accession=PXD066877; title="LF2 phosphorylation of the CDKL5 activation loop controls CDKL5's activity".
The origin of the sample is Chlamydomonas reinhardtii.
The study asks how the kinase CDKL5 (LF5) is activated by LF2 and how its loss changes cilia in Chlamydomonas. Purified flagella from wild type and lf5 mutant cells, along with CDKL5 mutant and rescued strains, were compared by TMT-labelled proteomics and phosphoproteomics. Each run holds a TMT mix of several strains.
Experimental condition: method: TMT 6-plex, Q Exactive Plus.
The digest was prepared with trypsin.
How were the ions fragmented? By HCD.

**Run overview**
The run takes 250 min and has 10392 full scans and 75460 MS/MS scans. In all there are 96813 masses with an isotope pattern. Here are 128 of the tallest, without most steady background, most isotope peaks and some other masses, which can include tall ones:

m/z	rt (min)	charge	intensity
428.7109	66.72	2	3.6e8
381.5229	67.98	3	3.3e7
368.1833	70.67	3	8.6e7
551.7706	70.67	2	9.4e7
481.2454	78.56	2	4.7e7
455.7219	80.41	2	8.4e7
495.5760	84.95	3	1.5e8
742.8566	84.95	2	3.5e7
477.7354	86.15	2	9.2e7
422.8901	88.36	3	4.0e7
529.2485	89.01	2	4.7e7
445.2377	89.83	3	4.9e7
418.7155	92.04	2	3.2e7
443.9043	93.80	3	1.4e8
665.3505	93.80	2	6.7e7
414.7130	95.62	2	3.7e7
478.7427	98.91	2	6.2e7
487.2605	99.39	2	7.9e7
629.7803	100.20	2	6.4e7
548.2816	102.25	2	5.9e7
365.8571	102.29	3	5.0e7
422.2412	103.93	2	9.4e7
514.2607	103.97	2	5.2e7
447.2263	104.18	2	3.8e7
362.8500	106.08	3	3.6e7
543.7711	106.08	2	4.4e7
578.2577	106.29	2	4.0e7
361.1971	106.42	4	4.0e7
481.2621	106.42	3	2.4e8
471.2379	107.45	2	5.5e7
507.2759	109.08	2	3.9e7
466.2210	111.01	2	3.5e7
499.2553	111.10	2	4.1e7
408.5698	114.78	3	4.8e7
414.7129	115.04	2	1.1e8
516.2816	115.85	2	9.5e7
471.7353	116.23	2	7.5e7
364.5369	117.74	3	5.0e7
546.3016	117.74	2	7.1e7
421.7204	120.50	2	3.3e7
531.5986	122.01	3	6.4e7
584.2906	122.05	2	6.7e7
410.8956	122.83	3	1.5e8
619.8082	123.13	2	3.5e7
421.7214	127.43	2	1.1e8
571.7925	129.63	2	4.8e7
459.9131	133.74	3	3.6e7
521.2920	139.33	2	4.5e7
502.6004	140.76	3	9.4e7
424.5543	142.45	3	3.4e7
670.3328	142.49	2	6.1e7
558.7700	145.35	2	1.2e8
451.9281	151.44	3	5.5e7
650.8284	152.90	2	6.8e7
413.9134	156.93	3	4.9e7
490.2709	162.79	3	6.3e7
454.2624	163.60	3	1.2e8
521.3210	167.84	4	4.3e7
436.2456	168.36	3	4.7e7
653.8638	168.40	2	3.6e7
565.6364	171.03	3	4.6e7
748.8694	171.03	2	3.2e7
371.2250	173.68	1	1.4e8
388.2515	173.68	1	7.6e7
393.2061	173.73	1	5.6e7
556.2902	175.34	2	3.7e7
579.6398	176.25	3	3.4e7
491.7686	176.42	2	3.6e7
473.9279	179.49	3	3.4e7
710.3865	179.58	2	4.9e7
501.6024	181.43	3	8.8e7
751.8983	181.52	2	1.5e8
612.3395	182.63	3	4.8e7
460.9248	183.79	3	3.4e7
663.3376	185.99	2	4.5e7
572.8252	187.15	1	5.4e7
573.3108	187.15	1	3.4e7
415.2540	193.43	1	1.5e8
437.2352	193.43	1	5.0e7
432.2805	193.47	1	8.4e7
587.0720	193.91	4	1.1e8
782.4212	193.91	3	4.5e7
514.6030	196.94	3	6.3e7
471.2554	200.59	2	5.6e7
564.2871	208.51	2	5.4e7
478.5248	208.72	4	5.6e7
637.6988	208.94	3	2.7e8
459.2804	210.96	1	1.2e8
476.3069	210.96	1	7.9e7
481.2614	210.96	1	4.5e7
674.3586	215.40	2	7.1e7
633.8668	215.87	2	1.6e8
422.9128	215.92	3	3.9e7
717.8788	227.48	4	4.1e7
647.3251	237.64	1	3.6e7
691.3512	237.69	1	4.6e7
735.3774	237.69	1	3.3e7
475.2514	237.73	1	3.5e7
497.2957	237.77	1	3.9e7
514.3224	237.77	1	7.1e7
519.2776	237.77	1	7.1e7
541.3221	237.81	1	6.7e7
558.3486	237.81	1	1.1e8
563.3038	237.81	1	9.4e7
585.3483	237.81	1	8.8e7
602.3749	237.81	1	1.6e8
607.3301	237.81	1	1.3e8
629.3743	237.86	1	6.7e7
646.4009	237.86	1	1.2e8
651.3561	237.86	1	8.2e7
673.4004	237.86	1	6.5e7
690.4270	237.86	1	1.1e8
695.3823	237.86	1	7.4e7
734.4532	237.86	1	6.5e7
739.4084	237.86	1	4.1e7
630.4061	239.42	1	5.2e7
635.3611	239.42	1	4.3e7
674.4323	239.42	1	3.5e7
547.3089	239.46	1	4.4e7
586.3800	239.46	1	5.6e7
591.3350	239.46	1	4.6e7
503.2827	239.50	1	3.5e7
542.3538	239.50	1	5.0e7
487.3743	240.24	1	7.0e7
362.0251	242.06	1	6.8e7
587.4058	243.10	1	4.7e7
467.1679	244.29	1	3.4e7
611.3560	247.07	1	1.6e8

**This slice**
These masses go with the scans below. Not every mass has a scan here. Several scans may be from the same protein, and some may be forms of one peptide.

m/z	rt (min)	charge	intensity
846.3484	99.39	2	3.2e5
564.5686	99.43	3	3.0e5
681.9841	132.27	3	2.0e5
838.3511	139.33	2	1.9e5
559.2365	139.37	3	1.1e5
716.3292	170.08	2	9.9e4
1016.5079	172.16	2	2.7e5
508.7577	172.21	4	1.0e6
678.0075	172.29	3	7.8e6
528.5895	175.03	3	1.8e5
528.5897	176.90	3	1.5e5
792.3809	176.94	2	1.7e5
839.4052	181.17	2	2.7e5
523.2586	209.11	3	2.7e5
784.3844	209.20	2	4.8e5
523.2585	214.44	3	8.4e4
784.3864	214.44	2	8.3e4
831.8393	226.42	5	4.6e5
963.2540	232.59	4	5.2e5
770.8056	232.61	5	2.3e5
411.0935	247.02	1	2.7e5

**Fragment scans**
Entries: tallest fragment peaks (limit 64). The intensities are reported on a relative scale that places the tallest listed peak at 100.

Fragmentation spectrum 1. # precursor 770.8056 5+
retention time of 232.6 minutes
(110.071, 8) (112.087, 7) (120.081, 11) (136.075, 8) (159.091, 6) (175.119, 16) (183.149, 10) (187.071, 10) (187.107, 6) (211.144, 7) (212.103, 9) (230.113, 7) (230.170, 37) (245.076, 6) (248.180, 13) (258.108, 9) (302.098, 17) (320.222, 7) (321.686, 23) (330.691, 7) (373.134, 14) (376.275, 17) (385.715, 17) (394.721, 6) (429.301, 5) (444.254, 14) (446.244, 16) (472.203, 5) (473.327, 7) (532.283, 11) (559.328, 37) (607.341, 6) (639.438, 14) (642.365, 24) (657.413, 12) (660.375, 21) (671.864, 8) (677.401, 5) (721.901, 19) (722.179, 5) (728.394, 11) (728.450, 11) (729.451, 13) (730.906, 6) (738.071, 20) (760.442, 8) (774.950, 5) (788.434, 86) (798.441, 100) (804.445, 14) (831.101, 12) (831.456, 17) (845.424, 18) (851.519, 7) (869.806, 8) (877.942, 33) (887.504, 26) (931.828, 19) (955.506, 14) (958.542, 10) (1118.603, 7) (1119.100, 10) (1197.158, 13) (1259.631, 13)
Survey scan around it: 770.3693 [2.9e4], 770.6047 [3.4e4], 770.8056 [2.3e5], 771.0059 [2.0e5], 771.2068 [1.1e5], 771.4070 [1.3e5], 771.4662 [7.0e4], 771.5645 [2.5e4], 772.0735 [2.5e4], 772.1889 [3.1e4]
First choice: [TMT6plex]-DTLTQVAGEDVPLAK[TMT6plex]PDAEEVLRPFS[Phospho]GAAASR at M+1 (prob. 85%)
Source protein: 1,3-beta-glucan synthase (CHLRE_13g574900v5, A0A2K3CZX6)
Assigned peaks:
m/z 788.43: b5
m/z 230.17: intact tag
m/z 559.33: b3
m/z 877.94: y17-H3PO4++
m/z 887.50: b6
m/z 642.37: b4-H2O
m/z 660.38: b4
m/z 845.42: y9-H3PO4
m/z 302.10: internal-GED
m/z 175.12: y1
m/z 446.24: b2
m/z 639.44: internal-PLAK[TMT6plex]
m/z 373.13: internal-AGED
m/z 1197.16: y21-H3PO4++
m/z 1259.63: b10
m/z 831.10: y21+++
m/z 532.28: y6
m/z 120.08: F immonium
m/z 958.54: b7
m/z 212.10: internal-AAS-H2O
m/z 258.11: internal-AGE
m/z 760.44: a5
m/z 671.86: y13-H3PO4++
m/z 851.52: internal-PLAK[TMT6plex]PD
m/z 112.09: R-NH3 immonium
m/z 230.11: internal-AAS
m/z 607.34: y12-H3PO4++
m/z 472.20: y9++

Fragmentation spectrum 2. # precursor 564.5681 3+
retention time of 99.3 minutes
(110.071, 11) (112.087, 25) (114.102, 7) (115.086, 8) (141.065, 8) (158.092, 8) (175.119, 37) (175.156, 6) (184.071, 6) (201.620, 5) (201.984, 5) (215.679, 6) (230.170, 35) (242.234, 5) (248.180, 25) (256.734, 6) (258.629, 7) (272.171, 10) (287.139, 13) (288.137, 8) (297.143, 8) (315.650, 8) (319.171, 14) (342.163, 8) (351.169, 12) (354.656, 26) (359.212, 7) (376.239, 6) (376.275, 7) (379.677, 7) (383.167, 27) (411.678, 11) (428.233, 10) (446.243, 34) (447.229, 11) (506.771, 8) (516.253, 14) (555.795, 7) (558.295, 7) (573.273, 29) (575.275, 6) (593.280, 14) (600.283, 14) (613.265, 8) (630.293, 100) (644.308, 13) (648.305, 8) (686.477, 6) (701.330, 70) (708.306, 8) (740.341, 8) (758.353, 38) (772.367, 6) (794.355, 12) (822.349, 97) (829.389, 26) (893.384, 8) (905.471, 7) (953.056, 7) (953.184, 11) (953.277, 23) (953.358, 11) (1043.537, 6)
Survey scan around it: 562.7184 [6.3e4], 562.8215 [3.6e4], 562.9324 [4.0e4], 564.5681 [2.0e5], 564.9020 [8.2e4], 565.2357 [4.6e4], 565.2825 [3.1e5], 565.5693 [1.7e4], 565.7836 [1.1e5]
First choice: [TMT6plex]-ESM[Oxidation]DGGAAGGS[Phospho]GAGSR (prob. 98%)
Source protein: 1,3-beta-glucan synthase (CHLRE_13g574900v5, A0A2K3CZX6)
Assigned peaks:
m/z 630.29: y8-H3PO4
m/z 822.35: b6
m/z 701.33: y9-H3PO4
m/z 758.35: b6-CH4SO
m/z 175.12: y1
m/z 230.17: intact tag
m/z 446.24: b2
m/z 573.27: y7-H3PO4
m/z 829.39: y11-H3PO4
m/z 112.09: R-NH3 immonium
m/z 516.25: y6-H3PO4
m/z 319.17: y3
m/z 593.28: b3
m/z 287.14: y7-H3PO4++
m/z 644.31: b4-CH4SO
m/z 794.36: a6
m/z 351.17: y9-H3PO4++
m/z 447.23: y5
m/z 428.23: b2-H2O
m/z 158.09: y1-NH3
m/z 893.38: b7
m/z 315.65: y8-H3PO4++
m/z 708.31: b4
m/z 258.63: y6-H3PO4++
m/z 359.21: b1
m/z 772.37: y10-H3PO4

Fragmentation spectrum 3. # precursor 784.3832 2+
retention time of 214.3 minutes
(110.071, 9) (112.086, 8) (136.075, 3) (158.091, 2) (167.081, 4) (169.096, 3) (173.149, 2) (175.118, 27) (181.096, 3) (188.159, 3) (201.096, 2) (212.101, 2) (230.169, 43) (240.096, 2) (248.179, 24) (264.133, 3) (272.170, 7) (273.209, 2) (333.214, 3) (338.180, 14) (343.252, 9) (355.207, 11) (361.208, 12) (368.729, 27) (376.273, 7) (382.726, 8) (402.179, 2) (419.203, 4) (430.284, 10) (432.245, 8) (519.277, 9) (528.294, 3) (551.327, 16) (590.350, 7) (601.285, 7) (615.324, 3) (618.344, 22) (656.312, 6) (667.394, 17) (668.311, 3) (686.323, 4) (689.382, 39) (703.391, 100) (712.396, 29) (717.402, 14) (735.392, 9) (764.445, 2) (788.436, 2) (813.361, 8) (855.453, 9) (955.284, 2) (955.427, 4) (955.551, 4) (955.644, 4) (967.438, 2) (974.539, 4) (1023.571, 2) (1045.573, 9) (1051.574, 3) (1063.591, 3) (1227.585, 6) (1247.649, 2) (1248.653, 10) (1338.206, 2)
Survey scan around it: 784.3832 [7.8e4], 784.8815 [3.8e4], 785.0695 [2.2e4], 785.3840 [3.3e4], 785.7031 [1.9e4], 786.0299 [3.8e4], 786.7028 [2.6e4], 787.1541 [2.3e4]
First choice: [TMT6plex]-MASVAPS[Phospho]PVPM[Oxidation]R (prob. 99%)
Source protein: 1,3-beta-glucan synthase (CHLRE_13g574900v5, A0A2K3CZX6)
Assigned peaks:
m/z 230.17: intact tag
m/z 689.38: b5
m/z 175.12: y1
m/z 618.34: b4
m/z 551.33: y5-CH4SO
m/z 361.21: b1
m/z 355.21: y3-CH4SO
m/z 519.28: b3
m/z 735.39: precursor-H3PO4++
m/z 855.45: b7-H3PO4
m/z 432.25: b2
m/z 112.09: R-NH3 immonium
m/z 590.35: a4
m/z 419.20: y3
m/z 615.32: y5
m/z 1051.57: b9-H3PO4
m/z 333.21: a1
m/z 158.09: y1-NH3
m/z 402.18: y3-NH3

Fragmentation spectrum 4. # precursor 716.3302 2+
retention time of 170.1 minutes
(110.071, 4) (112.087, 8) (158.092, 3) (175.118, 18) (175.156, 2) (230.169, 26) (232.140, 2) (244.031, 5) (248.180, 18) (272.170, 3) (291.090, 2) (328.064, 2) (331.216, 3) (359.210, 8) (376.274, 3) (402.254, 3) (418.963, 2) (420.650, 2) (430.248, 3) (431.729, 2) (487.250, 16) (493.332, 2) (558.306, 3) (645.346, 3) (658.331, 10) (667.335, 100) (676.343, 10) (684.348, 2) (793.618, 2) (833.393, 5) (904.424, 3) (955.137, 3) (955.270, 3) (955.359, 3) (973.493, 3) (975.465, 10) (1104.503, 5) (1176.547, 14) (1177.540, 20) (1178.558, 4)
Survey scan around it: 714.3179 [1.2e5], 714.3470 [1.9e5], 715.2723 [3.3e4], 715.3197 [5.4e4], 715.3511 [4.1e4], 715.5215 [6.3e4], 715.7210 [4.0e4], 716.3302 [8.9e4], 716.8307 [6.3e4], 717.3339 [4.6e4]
First choice: [TMT6plex]-EAAGS[Phospho]GMSVTGR (prob. 65%); alternatively [TMT6plex]-EAAGSGMS[Phospho]VTGR (prob. 30%)
Source protein: 1,3-beta-glucan synthase (CHLRE_13g574900v5, A0A2K3CZX6)
Assigned peaks under the best match:
m/z 667.34: precursor-H3PO4++
m/z 230.17: intact tag
m/z 175.12: y1
m/z 975.47: y11-H3PO4
m/z 112.09: R-NH3 immonium
m/z 359.21: b1
m/z 833.39: y9-H3PO4
m/z 331.22: a1
m/z 158.09: y1-NH3
m/z 402.25: a2
m/z 430.25: b2
m/z 904.42: y10-H3PO4
m/z 558.31: b4
m/z 684.35: b6-H3PO4
m/z 232.14: y2

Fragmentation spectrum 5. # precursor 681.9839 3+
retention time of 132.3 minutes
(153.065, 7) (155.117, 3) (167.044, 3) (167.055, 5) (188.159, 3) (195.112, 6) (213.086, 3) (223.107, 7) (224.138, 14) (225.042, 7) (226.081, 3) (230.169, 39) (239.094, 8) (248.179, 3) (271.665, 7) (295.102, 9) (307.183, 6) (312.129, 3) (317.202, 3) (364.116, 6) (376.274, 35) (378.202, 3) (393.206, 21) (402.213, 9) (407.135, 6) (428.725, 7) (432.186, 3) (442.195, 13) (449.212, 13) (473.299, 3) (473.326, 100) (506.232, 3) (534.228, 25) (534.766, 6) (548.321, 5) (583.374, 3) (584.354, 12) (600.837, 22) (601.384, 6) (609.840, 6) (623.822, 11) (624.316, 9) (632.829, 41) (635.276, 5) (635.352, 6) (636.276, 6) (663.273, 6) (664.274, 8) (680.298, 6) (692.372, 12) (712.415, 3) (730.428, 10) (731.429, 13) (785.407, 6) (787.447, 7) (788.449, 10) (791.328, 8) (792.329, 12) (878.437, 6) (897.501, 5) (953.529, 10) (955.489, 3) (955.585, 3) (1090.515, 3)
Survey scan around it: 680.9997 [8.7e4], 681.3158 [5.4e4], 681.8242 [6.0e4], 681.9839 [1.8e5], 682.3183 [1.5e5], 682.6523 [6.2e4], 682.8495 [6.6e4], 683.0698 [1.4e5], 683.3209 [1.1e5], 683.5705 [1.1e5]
First choice: [TMT6plex]-RSS[Phospho]AGDAPDGEGSGDK[TMT6plex] (prob. 85%); alternatively [TMT6plex]-RS[Phospho]SAGDAPDGEGSGDK[TMT6plex] (prob. 10%)
Source protein: 1,3-beta-glucan synthase (CHLRE_13g574900v5, A0A2K3CZX6)
Assigned peaks under the best match:
m/z 230.17: intact tag
m/z 376.27: y1
m/z 393.21: b6-H3PO4++
m/z 442.20: b6++
m/z 692.37: y5
m/z 271.67: b3-H3PO4++
m/z 428.73: b7-H3PO4++
m/z 878.44: y7
m/z 785.41: b6-H3PO4
m/z 635.35: y4
m/z 307.18: b4-H3PO4++
m/z 534.77: b9-H3PO4++
m/z 548.32: y3
m/z 1090.52: y9
m/z 473.30: b2

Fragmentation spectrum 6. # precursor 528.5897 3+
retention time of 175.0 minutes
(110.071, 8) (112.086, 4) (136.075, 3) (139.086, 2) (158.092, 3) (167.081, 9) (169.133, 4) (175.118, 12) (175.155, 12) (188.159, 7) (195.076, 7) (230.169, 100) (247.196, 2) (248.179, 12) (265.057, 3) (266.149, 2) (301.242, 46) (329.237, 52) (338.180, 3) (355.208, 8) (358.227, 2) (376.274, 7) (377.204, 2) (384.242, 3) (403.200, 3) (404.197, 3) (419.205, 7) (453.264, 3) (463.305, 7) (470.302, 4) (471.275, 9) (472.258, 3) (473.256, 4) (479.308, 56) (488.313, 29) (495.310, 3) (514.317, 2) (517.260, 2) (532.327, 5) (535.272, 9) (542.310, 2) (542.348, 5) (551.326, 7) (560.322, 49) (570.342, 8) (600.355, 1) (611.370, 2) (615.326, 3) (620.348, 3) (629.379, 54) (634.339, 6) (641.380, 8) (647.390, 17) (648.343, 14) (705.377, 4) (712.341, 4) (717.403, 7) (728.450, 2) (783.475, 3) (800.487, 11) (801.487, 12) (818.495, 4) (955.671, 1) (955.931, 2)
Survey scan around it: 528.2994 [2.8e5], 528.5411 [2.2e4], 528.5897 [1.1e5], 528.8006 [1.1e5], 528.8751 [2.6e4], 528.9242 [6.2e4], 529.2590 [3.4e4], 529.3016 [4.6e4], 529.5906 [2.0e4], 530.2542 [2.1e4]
Against scan 3, this peptide measures about 16.00 Da heavier. Recurring here: scan 3's y1, y3 and y5. Shifted by that mass: scan 3's b1 to 377.20, b3 to 535.27, b4 to 634.34, b5 to 705.38.
First choice: [TMT6plex]-M[Oxidation]ASVAPS[Phospho]PVPM[Oxidation]R (prob. 90%)
Source protein: 1,3-beta-glucan synthase (CHLRE_13g574900v5, A0A2K3CZX6)
Assigned peaks:
m/z 230.17: intact tag
m/z 175.12: y1
m/z 535.27: b3
m/z 471.28: b3-CH4SO
m/z 355.21: y3-CH4SO
m/z 570.34: b4-CH4SO
m/z 641.38: b5-CH4SO
m/z 419.21: y3
m/z 551.33: y5-CH4SO
m/z 634.34: b4
m/z 705.38: b5
m/z 112.09: R-NH3 immonium
m/z 615.33: y5
m/z 384.24: b2-CH4SO
m/z 158.09: y1-NH3
m/z 517.26: b3-H2O
m/z 377.20: b1

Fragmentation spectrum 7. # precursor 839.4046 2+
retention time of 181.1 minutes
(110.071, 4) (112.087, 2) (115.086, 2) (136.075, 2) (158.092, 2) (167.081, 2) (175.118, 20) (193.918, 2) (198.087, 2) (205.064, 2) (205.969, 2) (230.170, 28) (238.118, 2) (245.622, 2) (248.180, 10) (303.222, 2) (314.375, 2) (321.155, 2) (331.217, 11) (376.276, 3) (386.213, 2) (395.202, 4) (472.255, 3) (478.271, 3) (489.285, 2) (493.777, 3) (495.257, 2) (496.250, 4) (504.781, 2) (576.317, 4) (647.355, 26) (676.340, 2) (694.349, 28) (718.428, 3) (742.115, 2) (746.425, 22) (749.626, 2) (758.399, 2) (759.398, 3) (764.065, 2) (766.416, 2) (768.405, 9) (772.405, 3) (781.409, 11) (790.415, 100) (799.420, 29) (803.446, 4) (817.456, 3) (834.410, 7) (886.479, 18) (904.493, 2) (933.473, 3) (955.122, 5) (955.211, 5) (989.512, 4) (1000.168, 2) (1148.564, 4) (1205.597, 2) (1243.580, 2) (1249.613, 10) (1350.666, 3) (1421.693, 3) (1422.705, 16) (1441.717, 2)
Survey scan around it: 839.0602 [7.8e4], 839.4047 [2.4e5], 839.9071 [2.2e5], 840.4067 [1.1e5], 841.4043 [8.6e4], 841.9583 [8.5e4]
First choice: [TMT6plex]-TTGSAVAS[Phospho]PTTGYR (prob. 95%)
Source protein: 1,3-beta-glucan synthase (CHLRE_13g574900v5, A0A2K3CZX6)
Assigned peaks:
m/z 790.42: precursor-H3PO4++
m/z 230.17: intact tag
m/z 694.35: y6
m/z 647.36: b5
m/z 746.43: b6
m/z 175.12: y1
m/z 886.48: b8-H3PO4
m/z 331.22: b1
m/z 1249.61: y13-H3PO4
m/z 834.41: y8-H3PO4
m/z 395.20: y3
m/z 1148.56: y12-H3PO4
m/z 496.25: y4
m/z 576.32: b4
m/z 933.47: y9-H3PO4
m/z 817.46: b7
m/z 718.43: a6
m/z 676.34: y6-H2O
m/z 303.22: a1
m/z 112.09: R-NH3 immonium
m/z 136.08: Y immonium
m/z 158.09: y1-NH3
m/z 489.29: b3
m/z 321.16: y2-NH3

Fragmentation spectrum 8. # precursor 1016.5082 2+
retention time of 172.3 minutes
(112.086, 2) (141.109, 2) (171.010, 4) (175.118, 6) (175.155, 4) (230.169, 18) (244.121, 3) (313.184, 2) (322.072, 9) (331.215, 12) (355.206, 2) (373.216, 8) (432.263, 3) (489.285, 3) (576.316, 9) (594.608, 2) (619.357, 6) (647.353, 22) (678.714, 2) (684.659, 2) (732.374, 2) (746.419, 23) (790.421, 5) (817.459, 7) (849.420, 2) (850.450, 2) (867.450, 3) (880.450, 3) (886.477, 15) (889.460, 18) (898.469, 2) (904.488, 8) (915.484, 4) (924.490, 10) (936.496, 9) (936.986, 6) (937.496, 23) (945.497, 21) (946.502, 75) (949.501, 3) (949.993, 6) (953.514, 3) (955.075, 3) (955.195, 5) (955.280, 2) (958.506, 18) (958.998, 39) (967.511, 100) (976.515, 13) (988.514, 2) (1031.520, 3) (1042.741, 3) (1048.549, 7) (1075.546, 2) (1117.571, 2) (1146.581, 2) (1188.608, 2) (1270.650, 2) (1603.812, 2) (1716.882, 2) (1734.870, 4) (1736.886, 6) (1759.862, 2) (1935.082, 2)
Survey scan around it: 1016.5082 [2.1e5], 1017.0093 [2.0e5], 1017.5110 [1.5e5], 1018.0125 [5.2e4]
Compared with scan 7, this peptide measures about 354.21 Da heavier. Recurring here: that scan's b1, b3, b4, b5, b6, b7 and y1. Moved by the same mass: that scan's y4 to 850.45 (y7 here), y6 to 1048.55 (y9 here).
First choice: [TMT6plex]-TTGSAVAS[Phospho]PTTGYRPTR (prob. 95%)
Source protein: 1,3-beta-glucan synthase (CHLRE_13g574900v5, A0A2K3CZX6)
Assigned peaks:
m/z 967.51: precursor-H3PO4++
m/z 746.42: b6
m/z 647.35: b5
m/z 230.17: intact tag
m/z 886.48: b8-H3PO4
m/z 331.22: b1
m/z 576.32: b4
m/z 373.22: y3
m/z 1048.55: y9
m/z 817.46: b7
m/z 619.36: a5
m/z 175.12: y1
m/z 880.45: b16-H3PO4++
m/z 432.26: b2
m/z 489.29: b3
m/z 1031.52: y9-NH3
m/z 1188.61: y11-H3PO4
m/z 112.09: R-NH3 immonium
m/z 1603.81: y16-H3PO4
m/z 1117.57: y10-H3PO4
m/z 355.21: y3-H2O
m/z 732.37: y6-NH3
m/z 850.45: y7

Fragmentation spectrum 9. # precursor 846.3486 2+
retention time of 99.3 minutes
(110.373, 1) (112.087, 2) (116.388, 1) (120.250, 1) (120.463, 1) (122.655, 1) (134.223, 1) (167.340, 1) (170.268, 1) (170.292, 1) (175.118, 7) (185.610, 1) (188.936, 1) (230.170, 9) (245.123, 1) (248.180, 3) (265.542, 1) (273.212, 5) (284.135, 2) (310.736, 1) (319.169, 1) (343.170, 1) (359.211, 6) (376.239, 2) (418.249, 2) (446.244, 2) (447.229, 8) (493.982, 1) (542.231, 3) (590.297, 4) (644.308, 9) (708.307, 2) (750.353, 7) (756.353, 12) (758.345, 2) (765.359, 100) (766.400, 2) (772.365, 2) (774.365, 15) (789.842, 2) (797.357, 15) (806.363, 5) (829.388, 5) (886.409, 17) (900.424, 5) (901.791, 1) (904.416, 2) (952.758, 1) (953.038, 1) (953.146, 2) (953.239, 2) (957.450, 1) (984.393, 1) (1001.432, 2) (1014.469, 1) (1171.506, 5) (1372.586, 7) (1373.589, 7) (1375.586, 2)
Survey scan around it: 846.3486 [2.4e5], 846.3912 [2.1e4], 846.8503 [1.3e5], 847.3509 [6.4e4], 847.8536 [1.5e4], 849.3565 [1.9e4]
The same neutral mass as scan 2, in a different charge state and at about the same time. The peaks in common include scan 2's b1, b2, b4, y1, y3 and y5.
First choice: [TMT6plex]-ESM[Oxidation]DGGAAGGS[Phospho]GAGSR (prob. 98%)
Source protein: 1,3-beta-glucan synthase (CHLRE_13g574900v5, A0A2K3CZX6)
Assigned peaks:
m/z 886.41: y12-H3PO4
m/z 797.36: precursor-H3PO4++
m/z 230.17: intact tag
m/z 644.31: b4-CH4SO
m/z 447.23: y5
m/z 175.12: y1
m/z 359.21: b1
m/z 829.39: y11-H3PO4
m/z 900.42: b8-CH4SO
m/z 708.31: b4
m/z 418.25: a2
m/z 446.24: b2
m/z 112.09: R-NH3 immonium
m/z 758.35: b6-CH4SO
m/z 772.37: y10-H3PO4
m/z 1001.43: y13-H3PO4
m/z 1014.47: b10-CH4SO
m/z 984.39: y12
m/z 957.45: b9-CH4SO
m/z 319.17: y3
m/z 245.12: y2-NH3

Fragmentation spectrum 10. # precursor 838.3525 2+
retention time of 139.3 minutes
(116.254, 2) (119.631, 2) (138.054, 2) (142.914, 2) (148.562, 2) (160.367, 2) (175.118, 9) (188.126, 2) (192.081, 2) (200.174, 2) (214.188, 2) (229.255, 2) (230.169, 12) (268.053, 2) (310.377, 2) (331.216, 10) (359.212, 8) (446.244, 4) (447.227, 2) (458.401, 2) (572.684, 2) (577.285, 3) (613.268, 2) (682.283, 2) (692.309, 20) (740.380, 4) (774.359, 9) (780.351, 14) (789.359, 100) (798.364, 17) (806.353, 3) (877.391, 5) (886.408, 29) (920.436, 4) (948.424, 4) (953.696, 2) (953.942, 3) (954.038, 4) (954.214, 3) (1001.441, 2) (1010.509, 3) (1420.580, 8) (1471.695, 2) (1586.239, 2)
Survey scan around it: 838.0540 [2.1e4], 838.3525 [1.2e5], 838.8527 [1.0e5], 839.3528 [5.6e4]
Against scan 2, the neutral mass is about 15.99 Da lighter. Shared peaks include scan 2's b1, b2, y1 and y5. Moved by the same mass: that scan's b3 to 577.29, b4 to 692.31, b6 to 806.35, b7 to 877.39.
First choice: [TMT6plex]-ESMDGGAAGGS[Phospho]GAGSR (prob. 90%); alternatively [TMT6plex]-ESMDGGAAGGSGAGS[Phospho]R (prob. 10%)
Source protein: 1,3-beta-glucan synthase (CHLRE_13g574900v5, A0A2K3CZX6)
Assigned peaks under the best match:
m/z 789.36: precursor-H3PO4++
m/z 886.41: y12-H3PO4
m/z 692.31: b4
m/z 230.17: intact tag
m/z 331.22: a1
m/z 175.12: y1
m/z 359.21: b1
m/z 877.39: b7
m/z 948.42: b8
m/z 446.24: b2
m/z 920.44: a8
m/z 577.29: b3
m/z 806.35: b6
m/z 447.23: y5
m/z 1001.44: y13-H3PO4

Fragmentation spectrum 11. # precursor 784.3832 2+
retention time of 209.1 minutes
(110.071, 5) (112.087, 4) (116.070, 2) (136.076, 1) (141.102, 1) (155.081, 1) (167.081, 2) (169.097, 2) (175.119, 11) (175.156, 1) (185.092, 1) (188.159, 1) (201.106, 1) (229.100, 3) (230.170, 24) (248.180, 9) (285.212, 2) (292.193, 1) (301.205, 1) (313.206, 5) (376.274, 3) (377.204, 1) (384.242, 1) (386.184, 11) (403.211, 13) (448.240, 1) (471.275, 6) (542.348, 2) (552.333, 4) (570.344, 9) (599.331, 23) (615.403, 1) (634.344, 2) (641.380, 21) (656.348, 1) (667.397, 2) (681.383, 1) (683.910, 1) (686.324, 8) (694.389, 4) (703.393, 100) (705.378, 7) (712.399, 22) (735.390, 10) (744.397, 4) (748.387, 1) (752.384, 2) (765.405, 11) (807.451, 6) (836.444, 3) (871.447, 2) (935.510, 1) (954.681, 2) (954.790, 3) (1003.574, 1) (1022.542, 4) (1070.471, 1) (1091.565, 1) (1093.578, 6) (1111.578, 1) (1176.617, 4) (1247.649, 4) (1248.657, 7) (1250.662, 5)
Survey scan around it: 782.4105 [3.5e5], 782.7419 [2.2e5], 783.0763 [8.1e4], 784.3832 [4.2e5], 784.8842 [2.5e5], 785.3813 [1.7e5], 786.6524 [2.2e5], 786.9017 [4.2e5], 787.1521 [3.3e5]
Relative to scan 6, the neutral mass is about 16.00 Da lighter. The peaks in common include scan 6's b1, b4, b5 and y1. Shifted by that mass: scan 6's y3 to 403.21, y5 to 599.33.
First choice: [TMT6plex]-M[Oxidation]ASVAPS[Phospho]PVPMR (prob. 99%)
Source protein: 1,3-beta-glucan synthase (CHLRE_13g574900v5, A0A2K3CZX6)
Assigned peaks:
m/z 230.17: intact tag
m/z 599.33: y5
m/z 641.38: b5-CH4SO
m/z 403.21: y3
m/z 765.41: y7-H3PO4
m/z 175.12: y1
m/z 386.18: y3-NH3
m/z 735.39: precursor-H3PO4++
m/z 570.34: b4-CH4SO
m/z 705.38: b5
m/z 1093.58: y11-H3PO4
m/z 471.28: b3-CH4SO
m/z 1022.54: y10-H3PO4
m/z 112.09: R-NH3 immonium
m/z 836.44: y8-H3PO4
m/z 871.45: b7-H3PO4
m/z 634.34: b4
m/z 752.38: precursor-CH4SO++
m/z 935.51: y9-H3PO4
m/z 448.24: b2
m/z 377.20: b1
m/z 384.24: b2-CH4SO

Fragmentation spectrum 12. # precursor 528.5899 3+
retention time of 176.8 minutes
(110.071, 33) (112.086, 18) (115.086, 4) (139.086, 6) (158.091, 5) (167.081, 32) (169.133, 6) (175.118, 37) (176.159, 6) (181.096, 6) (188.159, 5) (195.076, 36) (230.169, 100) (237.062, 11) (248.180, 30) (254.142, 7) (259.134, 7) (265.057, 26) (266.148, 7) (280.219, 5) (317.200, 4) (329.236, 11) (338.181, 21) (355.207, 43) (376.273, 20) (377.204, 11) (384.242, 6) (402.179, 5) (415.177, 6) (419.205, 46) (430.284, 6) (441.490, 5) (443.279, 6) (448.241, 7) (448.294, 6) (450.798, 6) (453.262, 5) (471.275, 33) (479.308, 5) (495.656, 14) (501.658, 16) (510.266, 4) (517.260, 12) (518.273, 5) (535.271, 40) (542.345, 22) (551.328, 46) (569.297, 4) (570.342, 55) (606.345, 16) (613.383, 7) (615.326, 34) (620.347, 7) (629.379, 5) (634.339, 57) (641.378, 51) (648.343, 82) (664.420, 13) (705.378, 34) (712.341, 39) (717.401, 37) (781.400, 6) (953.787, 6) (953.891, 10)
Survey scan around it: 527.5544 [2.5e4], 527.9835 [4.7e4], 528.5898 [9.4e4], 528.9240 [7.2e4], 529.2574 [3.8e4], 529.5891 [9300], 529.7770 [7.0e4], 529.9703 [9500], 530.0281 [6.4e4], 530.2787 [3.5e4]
The same precursor as scan 6, but 2 min later. The peaks in common include that scan's b1, b3, b4, b5, y1, y3 and y5.
First choice: [TMT6plex]-M[Oxidation]ASVAPS[Phospho]PVPM[Oxidation]R (prob. 99%)
Source protein: 1,3-beta-glucan synthase (CHLRE_13g574900v5, A0A2K3CZX6)
Assigned peaks:
m/z 230.17: intact tag
m/z 634.34: b4
m/z 570.34: b4-CH4SO
m/z 641.38: b5-CH4SO
m/z 419.21: y3
m/z 551.33: y5-CH4SO
m/z 355.21: y3-CH4SO
m/z 535.27: b3
m/z 175.12: y1
m/z 615.33: y5
m/z 705.38: b5
m/z 471.28: b3-CH4SO
m/z 112.09: R-NH3 immonium
m/z 606.35: a4
m/z 517.26: b3-H2O
m/z 377.20: b1
m/z 448.24: b2
m/z 781.40: y7-H3PO4
m/z 384.24: b2-CH4SO
m/z 158.09: y1-NH3
m/z 518.27: y4
m/z 402.18: y3-NH3

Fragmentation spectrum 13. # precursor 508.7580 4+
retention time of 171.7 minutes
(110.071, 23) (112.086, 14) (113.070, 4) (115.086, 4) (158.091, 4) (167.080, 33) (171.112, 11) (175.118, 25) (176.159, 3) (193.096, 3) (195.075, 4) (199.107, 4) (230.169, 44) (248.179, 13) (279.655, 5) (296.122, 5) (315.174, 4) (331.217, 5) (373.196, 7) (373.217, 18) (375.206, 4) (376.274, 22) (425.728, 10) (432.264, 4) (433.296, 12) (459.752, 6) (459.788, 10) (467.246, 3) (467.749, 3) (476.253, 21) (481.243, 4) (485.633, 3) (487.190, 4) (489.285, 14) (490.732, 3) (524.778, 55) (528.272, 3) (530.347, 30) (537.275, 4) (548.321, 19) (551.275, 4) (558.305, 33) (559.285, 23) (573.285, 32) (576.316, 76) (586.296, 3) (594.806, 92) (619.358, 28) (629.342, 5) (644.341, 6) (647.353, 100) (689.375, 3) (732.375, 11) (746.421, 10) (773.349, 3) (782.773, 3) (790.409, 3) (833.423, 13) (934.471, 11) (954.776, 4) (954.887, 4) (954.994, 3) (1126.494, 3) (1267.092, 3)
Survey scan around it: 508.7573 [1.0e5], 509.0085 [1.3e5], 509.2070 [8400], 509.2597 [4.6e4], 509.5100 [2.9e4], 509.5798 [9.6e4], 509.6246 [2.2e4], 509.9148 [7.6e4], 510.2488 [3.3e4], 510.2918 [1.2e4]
The same neutral mass as scan 8, at another charge. Shared peaks include that scan's b1, b2, b3, b4, b5, b6, y1 and y3.
First choice: [TMT6plex]-TTGSAVAS[Phospho]PTTGYRPTR (prob. 99%)
Source protein: 1,3-beta-glucan synthase (CHLRE_13g574900v5, A0A2K3CZX6)
Assigned peaks:
m/z 647.35: b5
m/z 594.81: y11-H3PO4++
m/z 576.32: b4
m/z 524.78: y9++
m/z 230.17: intact tag
m/z 558.31: b4-H2O
m/z 619.36: a5
m/z 175.12: y1
m/z 559.29: y10-H3PO4++
m/z 476.25: y8++
m/z 548.32: a4
m/z 373.22: y3
m/z 489.29: b3
m/z 112.09: R-NH3 immonium
m/z 833.42: y7-NH3
m/z 171.11: internal-AV
m/z 732.38: y6-NH3
m/z 934.47: y8-NH3
m/z 425.73: y7++
m/z 746.42: b6
m/z 644.34: y12-H3PO4++
m/z 331.22: b1
m/z 629.34: b5-H2O
m/z 432.26: b2
m/z 375.21: y6++
m/z 199.11: internal-PT
m/z 158.09: y1-NH3
m/z 467.75: y8-H2O++ iso1
m/z 467.25: y8-H2O++

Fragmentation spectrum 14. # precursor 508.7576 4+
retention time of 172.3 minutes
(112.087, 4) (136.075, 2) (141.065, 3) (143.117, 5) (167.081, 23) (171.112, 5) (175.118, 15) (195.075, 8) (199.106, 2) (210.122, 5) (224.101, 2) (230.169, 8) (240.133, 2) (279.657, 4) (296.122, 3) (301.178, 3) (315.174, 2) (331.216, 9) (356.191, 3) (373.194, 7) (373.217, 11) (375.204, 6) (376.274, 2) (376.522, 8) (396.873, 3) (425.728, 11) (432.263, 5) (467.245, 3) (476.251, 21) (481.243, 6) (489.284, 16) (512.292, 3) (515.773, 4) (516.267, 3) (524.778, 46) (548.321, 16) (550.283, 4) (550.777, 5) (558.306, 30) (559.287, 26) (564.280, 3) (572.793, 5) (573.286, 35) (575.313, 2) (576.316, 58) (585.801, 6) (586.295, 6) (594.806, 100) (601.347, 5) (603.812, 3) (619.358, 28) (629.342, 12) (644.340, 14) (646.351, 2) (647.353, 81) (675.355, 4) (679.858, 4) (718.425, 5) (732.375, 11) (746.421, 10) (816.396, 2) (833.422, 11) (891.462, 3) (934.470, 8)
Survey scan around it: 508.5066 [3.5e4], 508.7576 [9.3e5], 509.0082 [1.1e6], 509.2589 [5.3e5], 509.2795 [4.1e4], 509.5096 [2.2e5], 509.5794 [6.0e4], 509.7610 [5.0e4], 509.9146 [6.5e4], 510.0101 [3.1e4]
The same neutral mass as scan 8, at another charge and at about the same time. The peaks in common include scan 8's b1, b2, b3, b4, b5, b6, y1 and y3.
First choice: [TMT6plex]-TTGSAVAS[Phospho]PTTGYRPTR (prob. 99%)
Source protein: 1,3-beta-glucan synthase (CHLRE_13g574900v5, A0A2K3CZX6)
Assigned peaks:
m/z 594.81: y11-H3PO4++
m/z 647.35: b5
m/z 576.32: b4
m/z 524.78: y9++
m/z 558.31: b4-H2O
m/z 619.36: a5
m/z 559.29: y10-H3PO4++
m/z 476.25: y8++
m/z 489.28: b3
m/z 548.32: a4
m/z 175.12: y1
m/z 644.34: y12-H3PO4++
m/z 629.34: b5-H2O
m/z 373.22: y3
m/z 732.38: y6-NH3
m/z 833.42: y7-NH3
m/z 425.73: y7++
m/z 746.42: b6
m/z 331.22: b1
m/z 230.17: intact tag
m/z 934.47: y8-NH3
m/z 375.20: y6++
m/z 432.26: b2
m/z 143.12: internal-AV-CO
m/z 171.11: internal-AV
m/z 718.43: a6
m/z 679.86: y13-H3PO4++
m/z 675.36: y5-NH3
m/z 112.09: R-NH3 immonium
m/z 515.77: y9-H2O++
m/z 516.27: y9-NH3++
m/z 467.25: y8-H2O++
m/z 356.19: y3-NH3
m/z 512.29: y4-NH3
m/z 199.11: internal-PT
m/z 136.08: Y immonium

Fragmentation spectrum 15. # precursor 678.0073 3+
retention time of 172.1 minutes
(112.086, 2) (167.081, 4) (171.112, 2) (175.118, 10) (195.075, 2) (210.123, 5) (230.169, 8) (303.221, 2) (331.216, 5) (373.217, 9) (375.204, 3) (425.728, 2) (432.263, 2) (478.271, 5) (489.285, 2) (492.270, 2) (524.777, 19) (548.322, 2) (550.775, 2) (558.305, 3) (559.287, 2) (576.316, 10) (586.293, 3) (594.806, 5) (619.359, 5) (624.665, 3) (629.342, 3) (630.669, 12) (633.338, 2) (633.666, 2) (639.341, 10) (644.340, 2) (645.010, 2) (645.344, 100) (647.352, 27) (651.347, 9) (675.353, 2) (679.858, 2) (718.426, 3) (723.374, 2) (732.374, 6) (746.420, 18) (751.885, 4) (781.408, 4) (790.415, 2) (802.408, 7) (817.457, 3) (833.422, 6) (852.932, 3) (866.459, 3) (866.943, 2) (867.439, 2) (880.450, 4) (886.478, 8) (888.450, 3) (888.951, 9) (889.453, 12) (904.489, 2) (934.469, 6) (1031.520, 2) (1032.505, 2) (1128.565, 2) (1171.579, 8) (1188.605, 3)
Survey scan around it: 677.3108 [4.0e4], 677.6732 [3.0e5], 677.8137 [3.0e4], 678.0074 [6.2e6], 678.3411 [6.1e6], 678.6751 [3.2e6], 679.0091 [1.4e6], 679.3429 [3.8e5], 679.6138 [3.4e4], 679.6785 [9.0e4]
The same neutral mass as scan 14, at another charge and at about the same time. Shared peaks include scan 14's b4, b5, b6, y1, y3, y6++, y7++ and y9++.
First choice: [TMT6plex]-TTGSAVAS[Phospho]PTTGYRPTR (prob. 99%)
Source protein: 1,3-beta-glucan synthase (CHLRE_13g574900v5, A0A2K3CZX6)
Assigned peaks:
m/z 645.34: precursor-H3PO4+++
m/z 647.35: b5
m/z 524.78: y9++
m/z 746.42: b6
m/z 576.32: b4
m/z 175.12: y1
m/z 373.22: y3
m/z 230.17: intact tag
m/z 886.48: b8-H3PO4
m/z 802.41: y16-H3PO4++
m/z 833.42: y7-NH3
m/z 732.37: y6-NH3
m/z 934.47: y8-NH3
m/z 619.36: a5
m/z 594.81: y11-H3PO4++
m/z 331.22: b1
m/z 880.45: b16-H3PO4++
m/z 751.89: y15-H3PO4++
m/z 781.41: b14-H3PO4++
m/z 718.43: a6
m/z 375.20: y6++
m/z 817.46: b7
m/z 558.31: b4-H2O
m/z 1188.61: y11-H3PO4
m/z 629.34: b5-H2O
m/z 303.22: a1
m/z 489.29: b3
m/z 644.34: y12-H3PO4++
m/z 432.26: b2
m/z 559.29: y10-H3PO4++
m/z 112.09: R-NH3 immonium
m/z 425.73: y7++
m/z 679.86: y13-H3PO4++
m/z 723.37: y14-H3PO4++
m/z 1031.52: y9-NH3
m/z 171.11: internal-AV
m/z 548.32: a4
m/z 675.35: y5-NH3

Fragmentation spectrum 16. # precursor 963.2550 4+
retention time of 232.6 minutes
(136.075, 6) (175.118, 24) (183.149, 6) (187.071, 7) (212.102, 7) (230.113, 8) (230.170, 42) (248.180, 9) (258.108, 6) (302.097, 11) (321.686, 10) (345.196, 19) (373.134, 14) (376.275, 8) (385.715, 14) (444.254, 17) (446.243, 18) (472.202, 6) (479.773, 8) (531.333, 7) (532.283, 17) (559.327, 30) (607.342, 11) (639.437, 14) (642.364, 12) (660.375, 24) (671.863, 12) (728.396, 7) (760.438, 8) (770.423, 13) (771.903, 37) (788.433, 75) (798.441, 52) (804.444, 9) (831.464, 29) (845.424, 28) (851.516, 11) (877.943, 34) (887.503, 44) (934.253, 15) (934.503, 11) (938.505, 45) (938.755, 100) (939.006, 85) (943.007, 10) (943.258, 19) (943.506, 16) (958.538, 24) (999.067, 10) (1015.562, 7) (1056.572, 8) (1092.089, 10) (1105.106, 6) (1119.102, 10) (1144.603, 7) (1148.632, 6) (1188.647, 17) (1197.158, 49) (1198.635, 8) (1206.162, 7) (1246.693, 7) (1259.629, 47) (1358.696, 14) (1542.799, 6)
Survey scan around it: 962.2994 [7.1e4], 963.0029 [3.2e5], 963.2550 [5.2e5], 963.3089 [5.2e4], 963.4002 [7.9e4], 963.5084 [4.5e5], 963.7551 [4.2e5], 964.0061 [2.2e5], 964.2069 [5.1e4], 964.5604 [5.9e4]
First choice: [TMT6plex]-DTLTQVAGEDVPLAK[TMT6plex]PDAEEVLRPFS[Phospho]GAAASR at M+1 (prob. 95%)
Source protein: 1,3-beta-glucan synthase (CHLRE_13g574900v5, A0A2K3CZX6)
Assigned peaks:
m/z 938.76: precursor-H3PO4++++ iso1
m/z 939.01: precursor-H3PO4++++ iso2
m/z 788.43: b5
m/z 1197.16: y21-H3PO4++
m/z 1259.63: b10
m/z 938.51: precursor-H3PO4++++
m/z 887.50: b6
m/z 230.17: intact tag
m/z 771.90: y15-H3PO4++
m/z 877.94: y17-H3PO4++
m/z 559.33: b3
m/z 845.42: y9-H3PO4
m/z 175.12: y1
m/z 660.38: b4
m/z 958.54: b7
m/z 345.20: b1
m/z 446.24: b2
m/z 532.28: y6
m/z 639.44: internal-PLAK[TMT6plex]
m/z 1358.70: b11
m/z 373.13: internal-AGED
m/z 770.42: b5-H2O
m/z 642.36: b4-H2O
m/z 671.86: y13-H3PO4++
m/z 607.34: y12-H3PO4++
m/z 302.10: internal-GED
m/z 851.52: internal-PLAK[TMT6plex]PD
m/z 999.07: b15++
m/z 1092.09: y19-H3PO4++
m/z 760.44: a5
m/z 1056.57: y18-H3PO4++
m/z 230.11: internal-TQ
m/z 187.07: internal-GE
m/z 1144.60: b9
m/z 1015.56: b8
m/z 1246.69: y22-H3PO4++
m/z 531.33: a3
m/z 212.10: internal-TQ-H2O
m/z 1105.11: b17++
m/z 472.20: y9++
m/z 258.11: internal-AGE
m/z 1148.63: y20-H3PO4++
m/z 1542.80: y15-H3PO4

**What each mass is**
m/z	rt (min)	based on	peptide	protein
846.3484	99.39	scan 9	[TMT6plex]-ESM[Oxidation]DGGAAGGS[Phospho]GAGSR	1,3-beta-glucan synthase (A0A2K3CZX6)
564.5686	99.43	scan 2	[TMT6plex]-ESM[Oxidation]DGGAAGGS[Phospho]GAGSR	1,3-beta-glucan synthase (A0A2K3CZX6)
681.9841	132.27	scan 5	[TMT6plex]-RSS[Phospho]AGDAPDGEGSGDK[TMT6plex] (site uncertain)	1,3-beta-glucan synthase (A0A2K3CZX6)
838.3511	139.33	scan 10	[TMT6plex]-ESMDGGAAGGS[Phospho]GAGSR (site uncertain)	1,3-beta-glucan synthase (A0A2K3CZX6)
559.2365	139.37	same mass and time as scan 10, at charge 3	[TMT6plex]-ESMDGGAAGGS[Phospho]GAGSR (site uncertain)	1,3-beta-glucan synthase (A0A2K3CZX6)
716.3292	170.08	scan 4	[TMT6plex]-EAAGS[Phospho]GMSVTGR (site uncertain)	1,3-beta-glucan synthase (A0A2K3CZX6)
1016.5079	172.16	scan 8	[TMT6plex]-TTGSAVAS[Phospho]PTTGYRPTR	1,3-beta-glucan synthase (A0A2K3CZX6)
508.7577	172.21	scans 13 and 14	[TMT6plex]-TTGSAVAS[Phospho]PTTGYRPTR	1,3-beta-glucan synthase (A0A2K3CZX6)
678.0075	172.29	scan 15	[TMT6plex]-TTGSAVAS[Phospho]PTTGYRPTR	1,3-beta-glucan synthase (A0A2K3CZX6)
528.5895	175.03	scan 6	[TMT6plex]-M[Oxidation]ASVAPS[Phospho]PVPM[Oxidation]R	1,3-beta-glucan synthase (A0A2K3CZX6)
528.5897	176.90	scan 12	[TMT6plex]-M[Oxidation]ASVAPS[Phospho]PVPM[Oxidation]R	1,3-beta-glucan synthase (A0A2K3CZX6)
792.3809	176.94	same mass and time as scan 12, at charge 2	[TMT6plex]-M[Oxidation]ASVAPS[Phospho]PVPM[Oxidation]R	1,3-beta-glucan synthase (A0A2K3CZX6)
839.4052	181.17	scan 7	[TMT6plex]-TTGSAVAS[Phospho]PTTGYR	1,3-beta-glucan synthase (A0A2K3CZX6)
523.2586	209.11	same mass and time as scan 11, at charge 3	[TMT6plex]-M[Oxidation]ASVAPS[Phospho]PVPMR	1,3-beta-glucan synthase (A0A2K3CZX6)
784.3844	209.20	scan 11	[TMT6plex]-M[Oxidation]ASVAPS[Phospho]PVPMR	1,3-beta-glucan synthase (A0A2K3CZX6)
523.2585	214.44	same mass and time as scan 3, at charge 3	[TMT6plex]-MASVAPS[Phospho]PVPM[Oxidation]R	1,3-beta-glucan synthase (A0A2K3CZX6)
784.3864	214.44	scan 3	[TMT6plex]-MASVAPS[Phospho]PVPM[Oxidation]R	1,3-beta-glucan synthase (A0A2K3CZX6)
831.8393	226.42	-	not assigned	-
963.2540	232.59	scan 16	[TMT6plex]-DTLTQVAGEDVPLAK[TMT6plex]PDAEEVLRPFS[Phospho]GAAASR at M+1	1,3-beta-glucan synthase (A0A2K3CZX6)
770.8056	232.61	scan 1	[TMT6plex]-DTLTQVAGEDVPLAK[TMT6plex]PDAEEVLRPFS[Phospho]GAAASR at M+1	1,3-beta-glucan synthase (A0A2K3CZX6)
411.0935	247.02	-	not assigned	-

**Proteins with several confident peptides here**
- Scans 1, 2, 3, 4, 5, 6, 7, 8, 9, 10, 11, 12, 13, 14, 15 and 16: 7 peptides of 1,3-beta-glucan synthase (CHLRE_13g574900v5, A0A2K3CZX6). These scans cover residues 1249-1264, 1270-1301, 1467-1483, 1490-1501 and 1552-1579 of its 3592 residues.